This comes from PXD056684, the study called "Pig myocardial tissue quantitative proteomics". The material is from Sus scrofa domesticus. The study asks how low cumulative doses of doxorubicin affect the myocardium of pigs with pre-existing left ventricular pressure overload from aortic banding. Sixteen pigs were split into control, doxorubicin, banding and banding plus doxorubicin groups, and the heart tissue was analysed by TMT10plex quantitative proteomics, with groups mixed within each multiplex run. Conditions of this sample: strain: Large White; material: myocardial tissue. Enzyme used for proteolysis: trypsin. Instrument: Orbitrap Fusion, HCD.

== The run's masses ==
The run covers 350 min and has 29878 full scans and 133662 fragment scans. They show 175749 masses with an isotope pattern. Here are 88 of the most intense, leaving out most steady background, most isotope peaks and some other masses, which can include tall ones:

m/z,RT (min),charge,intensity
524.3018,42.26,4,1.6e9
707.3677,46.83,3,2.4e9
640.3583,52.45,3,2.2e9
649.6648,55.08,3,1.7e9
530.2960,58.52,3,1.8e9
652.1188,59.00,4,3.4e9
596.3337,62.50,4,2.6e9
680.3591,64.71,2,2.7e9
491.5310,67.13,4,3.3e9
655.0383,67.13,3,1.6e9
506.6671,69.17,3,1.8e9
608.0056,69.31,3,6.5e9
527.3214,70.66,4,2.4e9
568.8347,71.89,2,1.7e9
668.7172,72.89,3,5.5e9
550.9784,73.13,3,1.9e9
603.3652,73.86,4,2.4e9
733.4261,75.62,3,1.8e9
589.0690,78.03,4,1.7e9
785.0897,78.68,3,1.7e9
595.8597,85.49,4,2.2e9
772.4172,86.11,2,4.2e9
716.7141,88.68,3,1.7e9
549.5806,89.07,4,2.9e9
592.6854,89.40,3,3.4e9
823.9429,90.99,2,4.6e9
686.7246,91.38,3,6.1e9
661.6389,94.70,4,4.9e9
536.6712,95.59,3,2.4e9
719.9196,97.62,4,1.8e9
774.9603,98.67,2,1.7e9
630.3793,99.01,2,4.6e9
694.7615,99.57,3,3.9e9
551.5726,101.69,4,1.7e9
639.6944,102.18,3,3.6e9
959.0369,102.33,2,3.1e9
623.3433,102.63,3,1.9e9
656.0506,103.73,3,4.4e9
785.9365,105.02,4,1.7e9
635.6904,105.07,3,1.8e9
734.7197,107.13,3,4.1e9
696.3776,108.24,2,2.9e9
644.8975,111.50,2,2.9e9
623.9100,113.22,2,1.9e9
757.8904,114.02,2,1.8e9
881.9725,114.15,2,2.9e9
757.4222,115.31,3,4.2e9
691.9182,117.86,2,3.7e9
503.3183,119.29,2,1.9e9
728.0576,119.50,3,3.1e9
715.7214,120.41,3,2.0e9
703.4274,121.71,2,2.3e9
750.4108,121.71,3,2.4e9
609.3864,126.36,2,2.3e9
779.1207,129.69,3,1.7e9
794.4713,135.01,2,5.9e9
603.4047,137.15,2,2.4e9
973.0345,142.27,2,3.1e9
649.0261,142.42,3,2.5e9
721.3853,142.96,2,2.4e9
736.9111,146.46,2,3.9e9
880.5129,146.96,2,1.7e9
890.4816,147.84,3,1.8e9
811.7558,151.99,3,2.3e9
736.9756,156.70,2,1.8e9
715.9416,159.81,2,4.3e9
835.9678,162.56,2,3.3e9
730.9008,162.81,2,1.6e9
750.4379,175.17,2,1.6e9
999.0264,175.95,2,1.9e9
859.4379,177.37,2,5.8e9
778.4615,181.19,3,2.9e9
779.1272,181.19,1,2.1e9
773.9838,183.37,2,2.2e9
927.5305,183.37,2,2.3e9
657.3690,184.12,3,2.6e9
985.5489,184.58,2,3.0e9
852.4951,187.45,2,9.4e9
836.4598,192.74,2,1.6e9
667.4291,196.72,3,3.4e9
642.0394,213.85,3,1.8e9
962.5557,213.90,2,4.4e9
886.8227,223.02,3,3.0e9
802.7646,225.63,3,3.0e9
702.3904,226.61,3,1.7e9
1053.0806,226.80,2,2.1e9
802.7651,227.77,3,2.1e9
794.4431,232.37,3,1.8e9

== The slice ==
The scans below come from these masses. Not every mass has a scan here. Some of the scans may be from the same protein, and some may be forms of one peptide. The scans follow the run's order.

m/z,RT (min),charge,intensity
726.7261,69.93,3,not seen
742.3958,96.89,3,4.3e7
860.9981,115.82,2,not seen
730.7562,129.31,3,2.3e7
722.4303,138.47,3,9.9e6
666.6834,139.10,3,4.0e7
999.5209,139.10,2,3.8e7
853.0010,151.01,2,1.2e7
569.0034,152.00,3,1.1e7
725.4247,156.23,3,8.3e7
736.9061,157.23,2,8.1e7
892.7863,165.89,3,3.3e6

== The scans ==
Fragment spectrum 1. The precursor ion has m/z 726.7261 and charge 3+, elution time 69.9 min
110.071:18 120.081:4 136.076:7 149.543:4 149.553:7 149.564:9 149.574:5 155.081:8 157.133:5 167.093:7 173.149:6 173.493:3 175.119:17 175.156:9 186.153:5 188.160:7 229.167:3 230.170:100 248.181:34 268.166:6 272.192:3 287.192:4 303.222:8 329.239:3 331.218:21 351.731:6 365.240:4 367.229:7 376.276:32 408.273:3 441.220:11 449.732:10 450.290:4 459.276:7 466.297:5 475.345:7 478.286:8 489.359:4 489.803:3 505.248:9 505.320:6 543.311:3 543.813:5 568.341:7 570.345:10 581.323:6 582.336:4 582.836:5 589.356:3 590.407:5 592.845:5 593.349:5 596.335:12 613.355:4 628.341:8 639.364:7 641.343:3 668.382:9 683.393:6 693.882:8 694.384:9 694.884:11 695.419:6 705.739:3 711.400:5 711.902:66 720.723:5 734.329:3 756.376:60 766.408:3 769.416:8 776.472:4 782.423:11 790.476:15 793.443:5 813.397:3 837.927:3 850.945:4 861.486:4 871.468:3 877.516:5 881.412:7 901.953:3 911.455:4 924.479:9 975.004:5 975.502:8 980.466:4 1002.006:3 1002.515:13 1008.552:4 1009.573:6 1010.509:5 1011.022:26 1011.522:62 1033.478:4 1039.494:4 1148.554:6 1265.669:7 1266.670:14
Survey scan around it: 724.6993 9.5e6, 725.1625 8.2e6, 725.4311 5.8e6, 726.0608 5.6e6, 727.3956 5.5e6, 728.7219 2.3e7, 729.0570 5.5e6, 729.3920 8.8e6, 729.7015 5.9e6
Possible identities:
- [+229.1629]-TFYDGPEK[+229.1629]NYEK[+229.1629] (near certain, 99%)
Explained peaks: y1 +K[+229.1629] 376.28, y2 +E 505.32, y3 +Y 668.38, y4 +N 782.42, y5++ +K[+229.1629] 570.35, y7++ +PE 683.39, y8++ +G 711.90, y9++ +D 769.42, y10++ +Y 850.95, y11++ +F 924.48, b1 +[+229.1629]-T 331.22, b2 +F 478.29, b3 +Y 641.34, b4 +D 756.38, b5 +G 813.40, b7 +PE 1039.49, b11++ 901.95, a1 303.22, a2 450.29, a3 613.36, precursor-H2O+++ 720.72, Imm-F 120.08, Imm-Y 136.08, tag ion 230.17

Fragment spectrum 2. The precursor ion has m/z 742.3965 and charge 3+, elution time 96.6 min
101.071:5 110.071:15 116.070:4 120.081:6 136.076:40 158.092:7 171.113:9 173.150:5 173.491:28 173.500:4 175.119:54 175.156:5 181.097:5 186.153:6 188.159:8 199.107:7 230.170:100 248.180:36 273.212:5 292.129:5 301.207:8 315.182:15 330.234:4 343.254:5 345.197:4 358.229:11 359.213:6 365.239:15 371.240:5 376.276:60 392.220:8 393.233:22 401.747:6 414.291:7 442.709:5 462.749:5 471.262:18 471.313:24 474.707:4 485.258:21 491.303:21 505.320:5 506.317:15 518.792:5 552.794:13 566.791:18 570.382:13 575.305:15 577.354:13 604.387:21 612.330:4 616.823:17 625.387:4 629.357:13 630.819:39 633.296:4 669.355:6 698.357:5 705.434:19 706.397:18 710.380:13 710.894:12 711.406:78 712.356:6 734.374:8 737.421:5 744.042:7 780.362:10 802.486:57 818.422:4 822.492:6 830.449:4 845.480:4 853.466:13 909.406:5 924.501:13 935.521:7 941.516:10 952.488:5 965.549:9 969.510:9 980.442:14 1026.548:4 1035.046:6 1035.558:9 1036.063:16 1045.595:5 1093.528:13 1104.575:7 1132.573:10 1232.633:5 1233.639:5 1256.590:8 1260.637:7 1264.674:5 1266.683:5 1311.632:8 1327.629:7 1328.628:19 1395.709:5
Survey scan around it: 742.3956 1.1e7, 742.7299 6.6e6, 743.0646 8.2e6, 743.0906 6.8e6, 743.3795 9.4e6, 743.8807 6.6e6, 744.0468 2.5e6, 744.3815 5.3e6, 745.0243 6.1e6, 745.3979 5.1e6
Possible identities:
- [+229.1629]-ARGDGPWYQYPTIDK[+229.1629] (near certain, 99%)
Explained peaks: y1 +K[+229.1629] 376.28, y2 +D 491.30, y3 +I 604.39, y4 +T 705.43, y5 +P 802.49, y5++ 401.75, y6 +Y 965.55, b1 +[+229.1629]-A 301.21, b4 +RGD 629.36, b4++ 315.18, b6++ +GP 392.22, b7 +W 969.51, b7++ 485.26, b8 +Y 1132.57, b8++ 566.79, b9 +Q 1260.64, b9++ 630.82, b10++ +Y 712.36, y5-NH3++ 393.23, b4-NH3 612.33, b5-NH3 669.36, b7-NH3 952.49, a1 273.21, a7 941.52, a8 1104.58, a9 1232.63, Imm-Q 101.07, Imm-Y 136.08, tag ion 230.17, a9 M+1 1233.64
Apparently also in the isolation window: [+229.1629]-YLAEFATGNDR [z=2] - y1 175.12, b2 506.32, b3 577.35, y6 633.30, b4 706.40, y7 780.36, b5 853.47, y8 909.41, b6 924.50, y9 980.44, y10 1093.53

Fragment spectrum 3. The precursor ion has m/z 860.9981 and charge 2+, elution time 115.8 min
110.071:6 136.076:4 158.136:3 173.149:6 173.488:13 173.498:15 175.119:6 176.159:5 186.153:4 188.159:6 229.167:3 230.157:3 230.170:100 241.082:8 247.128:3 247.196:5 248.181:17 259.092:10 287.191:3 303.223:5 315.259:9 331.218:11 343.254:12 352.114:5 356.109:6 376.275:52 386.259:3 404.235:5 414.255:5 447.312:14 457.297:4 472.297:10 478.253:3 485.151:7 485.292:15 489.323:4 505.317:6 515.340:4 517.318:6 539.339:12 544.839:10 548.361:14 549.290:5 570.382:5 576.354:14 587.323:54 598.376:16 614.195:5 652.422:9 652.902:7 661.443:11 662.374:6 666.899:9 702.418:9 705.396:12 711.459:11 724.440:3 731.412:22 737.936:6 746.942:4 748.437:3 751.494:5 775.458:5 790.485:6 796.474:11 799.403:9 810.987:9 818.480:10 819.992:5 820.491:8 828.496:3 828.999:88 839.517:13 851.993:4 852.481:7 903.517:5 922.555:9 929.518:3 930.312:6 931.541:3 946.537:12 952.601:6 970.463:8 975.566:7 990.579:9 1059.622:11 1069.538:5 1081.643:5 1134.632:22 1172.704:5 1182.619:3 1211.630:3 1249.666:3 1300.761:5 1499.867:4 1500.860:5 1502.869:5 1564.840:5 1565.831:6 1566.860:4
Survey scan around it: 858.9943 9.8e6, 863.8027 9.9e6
Possible identities:
- [+229.1629]-TM[+15.9949]AILQIEAEK[+229.1629] (near certain, 99%)
Explained peaks: y1 +K[+229.1629] 376.28, y2 +E 505.32, y3 +A 576.35, y4 +E 705.40, y5 +I 818.48, y6 +Q 946.54, y7 +L 1059.62, y8 +I 1172.70, b1 +[+229.1629]-T 331.22, b2 +M[+15.9949] 478.25, b3 +A 549.29, b4 +I 662.37, b5 +L 775.46, b6 +Q 903.52, y6-NH3 929.52, b2-CH4SO 414.26, b3-CH4SO 485.29, b4-CH4SO 598.38, b5-CH4SO 711.46, b6-CH4SO 839.52, b7-CH4SO 952.60, b8-CH4SO 1081.64, a1 303.22, precursor-CH4SO++ 829.00, precursor-H2O++ 851.99, precursor-NH3++ 852.48, tag ion 230.17

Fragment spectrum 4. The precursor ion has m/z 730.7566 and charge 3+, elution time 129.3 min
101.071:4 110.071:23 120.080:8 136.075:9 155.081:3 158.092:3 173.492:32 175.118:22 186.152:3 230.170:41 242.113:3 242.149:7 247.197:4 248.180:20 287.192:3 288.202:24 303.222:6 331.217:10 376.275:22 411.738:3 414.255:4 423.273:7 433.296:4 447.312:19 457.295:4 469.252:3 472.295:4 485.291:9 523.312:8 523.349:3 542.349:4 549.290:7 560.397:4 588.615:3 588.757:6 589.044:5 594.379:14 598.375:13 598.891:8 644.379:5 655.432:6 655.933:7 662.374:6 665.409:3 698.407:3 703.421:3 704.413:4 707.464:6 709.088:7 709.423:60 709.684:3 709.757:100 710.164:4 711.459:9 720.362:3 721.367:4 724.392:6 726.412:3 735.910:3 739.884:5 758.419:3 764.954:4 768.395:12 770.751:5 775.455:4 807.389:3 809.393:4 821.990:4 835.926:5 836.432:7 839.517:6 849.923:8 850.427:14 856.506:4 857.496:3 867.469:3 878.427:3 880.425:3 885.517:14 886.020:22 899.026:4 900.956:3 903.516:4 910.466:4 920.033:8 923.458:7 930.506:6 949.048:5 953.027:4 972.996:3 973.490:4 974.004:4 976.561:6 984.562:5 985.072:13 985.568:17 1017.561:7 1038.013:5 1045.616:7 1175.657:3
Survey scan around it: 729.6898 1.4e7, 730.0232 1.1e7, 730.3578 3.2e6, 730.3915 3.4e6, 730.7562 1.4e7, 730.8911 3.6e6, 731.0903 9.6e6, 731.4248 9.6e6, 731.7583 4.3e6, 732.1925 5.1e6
Compared with scan 3, this peptide measures about 469.27 Da heavier. Recurring here: scan 3's b1, b3, b4, b5 and b6. Shifted by that mass: scan 3's y3 to 1045.62 (y7 here).
Possible identities:
- [+229.1629]-TM[+15.9949]AILQIEAEK[+229.1629]AELR (very likely, 90%)
Explained peaks: y1 +R 175.12, y2 +L 288.20, y5++ +K[+229.1629]AE 423.27, y7 +AE 1045.62, y7++ 523.31, y9++ +IE 644.38, y11++ +LQ 764.95, b1 +[+229.1629]-T 331.22, b3 +M[+15.9949]A 549.29, b4 +I 662.37, b5 +L 775.46, b6 +Q 903.52, y1-NH3 158.09, b2-CH4SO 414.26, b3-CH4SO 485.29, b4-CH4SO 598.38, b5-CH4SO 711.46, b6-CH4SO 839.52, a1 303.22, precursor-CH4SO+++ 709.42, Imm-Q 101.07, tag ion 230.17, precursor-CH4SO+++ M+1 709.76

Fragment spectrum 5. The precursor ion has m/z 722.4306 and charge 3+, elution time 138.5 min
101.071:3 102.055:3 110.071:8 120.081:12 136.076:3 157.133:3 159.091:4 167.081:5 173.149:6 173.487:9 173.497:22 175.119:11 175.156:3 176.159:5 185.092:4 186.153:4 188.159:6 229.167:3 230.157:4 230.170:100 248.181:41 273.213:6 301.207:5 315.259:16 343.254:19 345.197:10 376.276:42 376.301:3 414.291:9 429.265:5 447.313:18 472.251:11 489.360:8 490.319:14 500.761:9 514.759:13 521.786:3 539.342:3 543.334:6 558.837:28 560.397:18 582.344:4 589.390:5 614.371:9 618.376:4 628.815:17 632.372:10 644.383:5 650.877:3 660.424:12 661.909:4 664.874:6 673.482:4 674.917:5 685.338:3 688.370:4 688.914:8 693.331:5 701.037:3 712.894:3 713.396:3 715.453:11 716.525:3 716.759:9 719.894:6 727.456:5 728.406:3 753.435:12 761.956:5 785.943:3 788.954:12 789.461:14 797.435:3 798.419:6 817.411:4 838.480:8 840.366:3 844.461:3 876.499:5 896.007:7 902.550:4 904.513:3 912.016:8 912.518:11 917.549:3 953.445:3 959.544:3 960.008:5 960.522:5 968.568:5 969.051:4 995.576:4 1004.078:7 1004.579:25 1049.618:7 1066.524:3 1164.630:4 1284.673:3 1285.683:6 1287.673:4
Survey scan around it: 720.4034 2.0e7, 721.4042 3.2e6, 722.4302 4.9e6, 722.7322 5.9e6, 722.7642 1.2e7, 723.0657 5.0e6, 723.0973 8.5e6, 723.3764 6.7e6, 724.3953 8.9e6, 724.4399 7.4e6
Possible identities:
- [+229.1629]-IATEK[+229.1629]DFLEAVNK[+229.1629] (near certain, 99%)
Explained peaks: y1 +K[+229.1629] 376.28, y2 +N 490.32, y3 +V 589.39, y4 +A 660.42, y5 +E 789.46, y6 +L 902.55, y7 +F 1049.62, y11++ 876.50, y12++ +A 912.02, b1 +[+229.1629]-I 343.25, b2 +A 414.29, b4 +TE 644.38, b6++ +K[+229.1629]D 558.84, b7++ +F 632.37, b8++ +L 688.91, b9++ +E 753.44, b10++ +A 788.95, b11++ +V 838.48, a1 315.26, precursor-NH3+++ 716.76, Imm-E 102.06, Imm-F 120.08, tag ion 230.17, y12++ M+1 912.52

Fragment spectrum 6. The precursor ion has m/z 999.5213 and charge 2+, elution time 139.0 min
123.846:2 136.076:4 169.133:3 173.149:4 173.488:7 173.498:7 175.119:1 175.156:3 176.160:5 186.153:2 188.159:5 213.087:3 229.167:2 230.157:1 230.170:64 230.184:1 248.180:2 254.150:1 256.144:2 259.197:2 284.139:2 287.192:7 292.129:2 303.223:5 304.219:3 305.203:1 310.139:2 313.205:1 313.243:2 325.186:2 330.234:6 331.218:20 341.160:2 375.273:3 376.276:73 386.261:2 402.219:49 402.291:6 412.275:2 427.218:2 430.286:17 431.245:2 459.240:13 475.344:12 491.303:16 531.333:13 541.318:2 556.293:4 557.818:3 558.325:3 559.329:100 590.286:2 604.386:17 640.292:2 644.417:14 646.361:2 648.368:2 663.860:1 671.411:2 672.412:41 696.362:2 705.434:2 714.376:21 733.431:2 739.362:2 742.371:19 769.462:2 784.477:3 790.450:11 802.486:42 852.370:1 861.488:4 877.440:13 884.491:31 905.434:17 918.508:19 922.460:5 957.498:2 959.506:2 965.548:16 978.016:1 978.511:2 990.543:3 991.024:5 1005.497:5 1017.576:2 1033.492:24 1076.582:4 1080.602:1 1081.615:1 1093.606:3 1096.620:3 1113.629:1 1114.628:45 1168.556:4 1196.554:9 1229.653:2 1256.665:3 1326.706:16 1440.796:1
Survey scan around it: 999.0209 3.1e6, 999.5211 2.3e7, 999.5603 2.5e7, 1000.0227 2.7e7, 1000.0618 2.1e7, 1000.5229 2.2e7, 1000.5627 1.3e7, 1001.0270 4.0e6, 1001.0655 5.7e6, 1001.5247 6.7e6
Against scan 2, the neutral mass is about 227.14 Da lighter. The peaks in common include that scan's y1, y2, y3, y4, y5 and y6. Moved by the same mass: scan 2's b4 to 402.22 (b2 here), b7 to 742.37 (b5 here), b8 to 905.43 (b6 here), b9 to 1033.49 (b7 here).
Possible identities:
- [+229.1629]-GDGPWYQYPTIDK[+229.1629] (near certain, 99%)
Explained peaks: y1 +K[+229.1629] 376.28, y2 +D 491.30, y3 +I 604.39, y4 +T 705.43, y5 +P 802.49, y6 +Y 965.55, y7 +Q 1093.61, y8 +Y 1256.67, b1 +[+229.1629]-G 287.19, b2 +D 402.22, b3 +G 459.24, b4 +P 556.29, b5 +W 742.37, b6 +Y 905.43, b7 +Q 1033.49, b8 +Y 1196.55, y5-H2O 784.48, y7-NH3 1076.58, a1 259.20, a3 431.25, a5 714.38, a6 877.44, a7 1005.50, a8 1168.56, internal GPW 341.16, internal PTID 427.22, Imm-Y 136.08, tag ion 230.17
Apparently also in the isolation window: [+229.1629]-TVEIPDPVGAGEEVK[+229.1629] [z=2] - b2 430.29, y2 475.34, b3 559.33, b4 672.41, y4 733.43, b5 769.46, y5 790.45, y6 861.49, b6 884.49, y7 918.51, y8 1017.58, y9 1114.63, y10 1229.65, y11 1326.71

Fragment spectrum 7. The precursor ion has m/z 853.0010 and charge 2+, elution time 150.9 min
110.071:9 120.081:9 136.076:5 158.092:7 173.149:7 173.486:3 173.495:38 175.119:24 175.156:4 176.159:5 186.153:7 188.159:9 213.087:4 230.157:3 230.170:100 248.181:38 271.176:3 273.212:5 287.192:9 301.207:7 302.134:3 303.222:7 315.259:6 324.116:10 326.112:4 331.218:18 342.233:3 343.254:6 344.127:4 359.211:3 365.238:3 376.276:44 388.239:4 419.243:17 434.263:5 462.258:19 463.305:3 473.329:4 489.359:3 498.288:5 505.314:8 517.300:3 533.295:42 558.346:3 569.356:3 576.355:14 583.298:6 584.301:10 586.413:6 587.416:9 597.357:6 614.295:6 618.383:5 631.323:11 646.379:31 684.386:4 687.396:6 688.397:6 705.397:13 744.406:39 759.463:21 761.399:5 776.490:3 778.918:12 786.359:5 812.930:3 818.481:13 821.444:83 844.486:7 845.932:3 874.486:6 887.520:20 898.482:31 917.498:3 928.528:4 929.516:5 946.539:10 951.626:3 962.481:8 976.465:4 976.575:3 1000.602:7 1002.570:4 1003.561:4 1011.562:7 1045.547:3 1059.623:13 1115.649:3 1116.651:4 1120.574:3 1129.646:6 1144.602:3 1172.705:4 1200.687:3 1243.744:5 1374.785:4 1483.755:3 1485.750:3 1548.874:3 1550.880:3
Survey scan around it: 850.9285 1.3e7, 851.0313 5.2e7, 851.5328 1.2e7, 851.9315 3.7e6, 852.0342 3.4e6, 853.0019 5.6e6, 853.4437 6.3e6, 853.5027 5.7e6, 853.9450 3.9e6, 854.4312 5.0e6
Compared with scan 3, the neutral mass is about 15.99 Da lighter. Shared peaks include scan 3's y1, y2, y3, y4, y5, y6, y7 and y8. Moved by the same mass: scan 3's b2 to 462.26, b3 to 533.30, b4 to 646.38, b5 to 759.46, b6 to 887.52.
Possible identities:
- [+229.1629]-TMAILQIEAEK[+229.1629] (near certain, 99%)
Explained peaks: y1 +K[+229.1629] 376.28, y2 +E 505.31, y3 +A 576.36, y4 +E 705.40, y5 +I 818.48, y6 +Q 946.54, y7 +L 1059.62, y8 +I 1172.71, y9 +A 1243.74, y10 +M 1374.79, b1 +[+229.1629]-T 331.22, b2 +M 462.26, b3 +A 533.30, b4 +I 646.38, b5 +L 759.46, b6 +Q 887.52, b7 +I 1000.60, b8 +E 1129.65, b9 +A 1200.69, y3-H2O 558.35, y6-H2O 928.53, y6-NH3 929.52, a1 303.22, a2 434.26, a4 618.38, precursor-NH3++ 844.49, tag ion 230.17
Apparently also in the isolation window: [+229.1629]-GM[+15.9949]QVSVDIPDMLR [z=2] - y1 175.12, y3 419.24, y5 631.32, y6 744.41, b7 962.48, y10 1144.60

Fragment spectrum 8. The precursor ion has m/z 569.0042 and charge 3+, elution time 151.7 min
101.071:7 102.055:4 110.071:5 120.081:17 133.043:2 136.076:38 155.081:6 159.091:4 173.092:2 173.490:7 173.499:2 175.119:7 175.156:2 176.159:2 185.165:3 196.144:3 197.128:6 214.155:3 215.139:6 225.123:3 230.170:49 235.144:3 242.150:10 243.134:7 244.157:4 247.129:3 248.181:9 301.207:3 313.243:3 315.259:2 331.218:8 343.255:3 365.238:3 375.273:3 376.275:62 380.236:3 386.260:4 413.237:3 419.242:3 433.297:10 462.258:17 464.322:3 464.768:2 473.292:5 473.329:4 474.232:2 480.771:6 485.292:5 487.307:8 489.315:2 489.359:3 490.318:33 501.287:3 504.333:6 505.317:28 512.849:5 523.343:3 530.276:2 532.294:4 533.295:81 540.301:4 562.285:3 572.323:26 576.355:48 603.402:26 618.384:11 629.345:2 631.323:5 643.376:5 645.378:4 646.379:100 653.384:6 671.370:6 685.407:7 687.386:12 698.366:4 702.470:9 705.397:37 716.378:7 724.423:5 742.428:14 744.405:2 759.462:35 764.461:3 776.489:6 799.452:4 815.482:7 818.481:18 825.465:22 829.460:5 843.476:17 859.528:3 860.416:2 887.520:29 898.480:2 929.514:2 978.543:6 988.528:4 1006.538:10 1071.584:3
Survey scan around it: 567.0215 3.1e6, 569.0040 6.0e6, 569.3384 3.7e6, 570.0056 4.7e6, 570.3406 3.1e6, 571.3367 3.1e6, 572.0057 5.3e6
Same neutral mass as scan 7, at another charge. Recurring here: that scan's b4, b5, b6, y1, y2, y3, y4 and y5.
Possible identities:
- [+229.1629]-TMAILQIEAEK[+229.1629] (near certain, 99%)
Explained peaks: y1 +K[+229.1629] 376.28, y2 +E 505.32, y3 +A 576.36, y4 +E 705.40, y5 +I 818.48, b1 +[+229.1629]-T 331.22, b2 +M 462.26, b3 +A 533.30, b4 +I 646.38, b5 +L 759.46, b6 +Q 887.52, y2-H2O 487.31, y2-H2O++ 244.16, y4-H2O 687.39, y6-NH3 929.51, y6-H2O++ 464.77, a4 618.38, a6 859.53, internal LQ-CO 214.16, internal IE-CO 215.14, internal IE-H2O 225.12, internal LQ 242.15, internal IE 243.13, Imm-Q 101.07, Imm-E 102.06, tag ion 230.17

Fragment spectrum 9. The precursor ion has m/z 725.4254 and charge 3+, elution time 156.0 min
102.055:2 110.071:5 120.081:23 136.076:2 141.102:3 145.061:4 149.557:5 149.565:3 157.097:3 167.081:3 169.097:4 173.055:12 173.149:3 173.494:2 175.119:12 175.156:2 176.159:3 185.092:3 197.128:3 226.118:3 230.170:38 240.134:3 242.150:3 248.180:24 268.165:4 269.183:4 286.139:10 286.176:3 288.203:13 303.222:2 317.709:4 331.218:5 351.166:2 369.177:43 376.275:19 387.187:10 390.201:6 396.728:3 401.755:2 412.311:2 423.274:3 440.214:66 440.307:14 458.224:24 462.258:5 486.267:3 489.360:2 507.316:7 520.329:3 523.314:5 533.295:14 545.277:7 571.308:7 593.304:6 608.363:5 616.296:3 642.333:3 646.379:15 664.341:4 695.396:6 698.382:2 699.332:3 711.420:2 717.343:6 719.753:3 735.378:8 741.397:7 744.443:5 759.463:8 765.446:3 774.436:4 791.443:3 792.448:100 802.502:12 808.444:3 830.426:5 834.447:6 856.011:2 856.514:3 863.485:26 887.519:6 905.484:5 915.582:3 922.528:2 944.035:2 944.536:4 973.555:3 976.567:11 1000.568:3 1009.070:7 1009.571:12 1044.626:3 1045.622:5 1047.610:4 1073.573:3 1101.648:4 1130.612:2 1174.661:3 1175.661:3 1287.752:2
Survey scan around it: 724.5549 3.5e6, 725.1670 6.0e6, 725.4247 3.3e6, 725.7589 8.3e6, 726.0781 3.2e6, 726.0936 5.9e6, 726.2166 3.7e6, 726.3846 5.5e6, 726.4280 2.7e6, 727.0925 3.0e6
Relative to scan 4, this peptide measures about 15.99 Da lighter. The peaks in common include scan 4's b1, y1, y2, y5++, y7 and y7++. Shifted by that mass: scan 4's b3 to 533.30, b4 to 646.38, b5 to 759.46, b6 to 887.52.
Possible identities:
- [+229.1629]-TMAILQIEAEK[+229.1629]AELR (very likely, 90%)
Explained peaks: y1 +R 175.12, y2 +L 288.20, y5++ +K[+229.1629]AE 423.27, y7 +AE 1045.62, y7++ 523.31, y8 +E 1174.66, y9 +I 1287.75, y14++ 922.53, b1 +[+229.1629]-T 331.22, b2 +M 462.26, b3 +A 533.30, b4 +I 646.38, b5 +L 759.46, b6 +Q 887.52, b13++ 944.04, a1 303.22, precursor-NH3+++ 719.75, Imm-E 102.06, tag ion 230.17, b13++ M+1 944.54, y8 M+1 1175.66

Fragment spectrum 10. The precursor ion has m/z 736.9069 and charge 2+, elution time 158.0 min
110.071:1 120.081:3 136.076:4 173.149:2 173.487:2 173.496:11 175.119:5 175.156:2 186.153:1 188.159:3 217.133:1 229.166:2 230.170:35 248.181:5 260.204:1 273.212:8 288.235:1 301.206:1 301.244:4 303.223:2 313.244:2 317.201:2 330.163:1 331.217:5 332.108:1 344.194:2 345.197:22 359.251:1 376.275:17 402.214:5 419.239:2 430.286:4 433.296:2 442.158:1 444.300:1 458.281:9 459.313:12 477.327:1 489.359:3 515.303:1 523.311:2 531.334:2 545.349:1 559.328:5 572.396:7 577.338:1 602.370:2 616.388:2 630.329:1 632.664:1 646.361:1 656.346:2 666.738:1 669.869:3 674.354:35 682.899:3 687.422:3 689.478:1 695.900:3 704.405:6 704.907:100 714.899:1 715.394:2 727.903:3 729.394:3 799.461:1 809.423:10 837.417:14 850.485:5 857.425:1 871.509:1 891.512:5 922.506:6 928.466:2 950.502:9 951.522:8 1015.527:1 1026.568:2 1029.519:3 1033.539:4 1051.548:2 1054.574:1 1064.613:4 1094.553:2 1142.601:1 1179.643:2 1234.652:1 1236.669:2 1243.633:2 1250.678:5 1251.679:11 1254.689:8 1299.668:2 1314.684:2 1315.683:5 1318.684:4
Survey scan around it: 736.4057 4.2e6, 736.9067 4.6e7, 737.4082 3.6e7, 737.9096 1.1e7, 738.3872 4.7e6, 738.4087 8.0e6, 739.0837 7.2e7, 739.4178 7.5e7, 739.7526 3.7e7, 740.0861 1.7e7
Possible identities:
- [+229.1629]-TITAAFGYPFR (very likely, 90%)
Explained peaks: y1 +R 175.12, y3 +PF 419.24, y7 857.43, y8 +A 928.47, y9 +T 1029.52, y10 +I 1142.60, b1 +[+229.1629]-T 331.22, b2 +I 444.30, b3 +T 545.35, b4 +A 616.39, b5 +A 687.42, b7 +FG 891.51, b8 +Y 1054.57, y3-NH3 402.21, a1 303.22, precursor-H2O++ 727.90, Imm-F 120.08, Imm-Y 136.08, tag ion 230.17

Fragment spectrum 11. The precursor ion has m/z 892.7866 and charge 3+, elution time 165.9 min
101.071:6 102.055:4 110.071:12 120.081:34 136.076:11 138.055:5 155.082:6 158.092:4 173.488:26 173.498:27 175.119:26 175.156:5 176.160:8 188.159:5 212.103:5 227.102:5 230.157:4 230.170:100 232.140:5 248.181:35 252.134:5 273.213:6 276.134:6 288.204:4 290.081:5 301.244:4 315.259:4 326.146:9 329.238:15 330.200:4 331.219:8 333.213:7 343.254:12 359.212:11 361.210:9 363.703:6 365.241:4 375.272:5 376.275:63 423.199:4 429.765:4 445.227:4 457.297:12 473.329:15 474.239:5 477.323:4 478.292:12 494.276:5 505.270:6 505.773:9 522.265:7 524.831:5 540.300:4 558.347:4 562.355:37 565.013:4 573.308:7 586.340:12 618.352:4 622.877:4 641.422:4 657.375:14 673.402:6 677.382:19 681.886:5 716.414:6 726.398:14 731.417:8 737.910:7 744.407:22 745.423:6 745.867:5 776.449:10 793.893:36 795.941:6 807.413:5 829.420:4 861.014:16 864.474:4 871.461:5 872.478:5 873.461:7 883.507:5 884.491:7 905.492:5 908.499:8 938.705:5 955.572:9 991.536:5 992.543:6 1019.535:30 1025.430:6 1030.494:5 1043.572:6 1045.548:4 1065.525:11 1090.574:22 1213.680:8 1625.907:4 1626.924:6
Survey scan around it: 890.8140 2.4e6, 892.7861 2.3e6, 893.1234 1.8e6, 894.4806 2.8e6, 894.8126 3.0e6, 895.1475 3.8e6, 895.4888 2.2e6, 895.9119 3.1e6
Possible identities:
- [+229.1629]-LNEASFQAPPGGNVC[+57.0215]EVDWK[+229.1629] (near certain, 99%)
Explained peaks: y1 +K[+229.1629] 376.28, y2 +W 562.36, y3 +D 677.38, y4 +V 776.45, y5 +E 905.49, y6 +C[+57.0215] 1065.53, y12++ 793.89, y13++ +A 829.42, b1 +[+229.1629]-L 343.25, b2 +N 457.30, b3 +E 586.34, b4 +A 657.38, b5 +S 744.41, b7 +FQ 1019.54, b8 +A 1090.57, b5-H2O 726.40, b6-H2O 873.46, a1 315.26, a3 558.35, a5 716.41, a7 991.54, internal PGG 212.10, internal PPG 252.13, internal PGGN 326.15, internal PPGGN 423.20, internal PPGGNV 522.27, Imm-Q 101.07, Imm-E 102.06, Imm-F 120.08, tag ion 230.17, a7 M+1 992.54

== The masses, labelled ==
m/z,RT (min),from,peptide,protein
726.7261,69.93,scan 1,[+229.1629]-TFYDGPEK[+229.1629]NYEK[+229.1629],NDUFB5
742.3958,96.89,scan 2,[+229.1629]-ARGDGPWYQYPTIDK[+229.1629],NDUFB5
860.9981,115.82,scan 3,[+229.1629]-TM[+15.9949]AILQIEAEK[+229.1629],NDUFB5
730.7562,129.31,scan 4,[+229.1629]-TM[+15.9949]AILQIEAEK[+229.1629]AELR,NDUFB5
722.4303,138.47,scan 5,[+229.1629]-IATEK[+229.1629]DFLEAVNK[+229.1629],PSMC2
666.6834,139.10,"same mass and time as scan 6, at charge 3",[+229.1629]-GDGPWYQYPTIDK[+229.1629],NDUFB5
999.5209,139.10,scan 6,[+229.1629]-GDGPWYQYPTIDK[+229.1629],NDUFB5
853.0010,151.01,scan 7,[+229.1629]-TMAILQIEAEK[+229.1629],NDUFB5
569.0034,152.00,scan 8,[+229.1629]-TMAILQIEAEK[+229.1629],NDUFB5
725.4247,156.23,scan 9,[+229.1629]-TMAILQIEAEK[+229.1629]AELR,NDUFB5
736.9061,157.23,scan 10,[+229.1629]-TITAAFGYPFR,SYPL1
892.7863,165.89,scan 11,[+229.1629]-LNEASFQAPPGGNVC[+57.0215]EVDWK[+229.1629],SYPL1

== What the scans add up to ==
- Scans 1, 2, 3, 4, 6, 7, 8 and 9: 5 peptides of NADH dehydrogenase [ubiquinone] 1 beta subcomplex subunit 5, mitochondrial (NDUFB5, A0A8D0U647). These scans cover residues 124-150 and 162-176 of its 189 residues.
- Scans 10 and 11: 2 peptides of Synaptophysin like 1 (SYPL1, A0A8W4FCL5). These scans cover residues 143-173 of its 329 residues.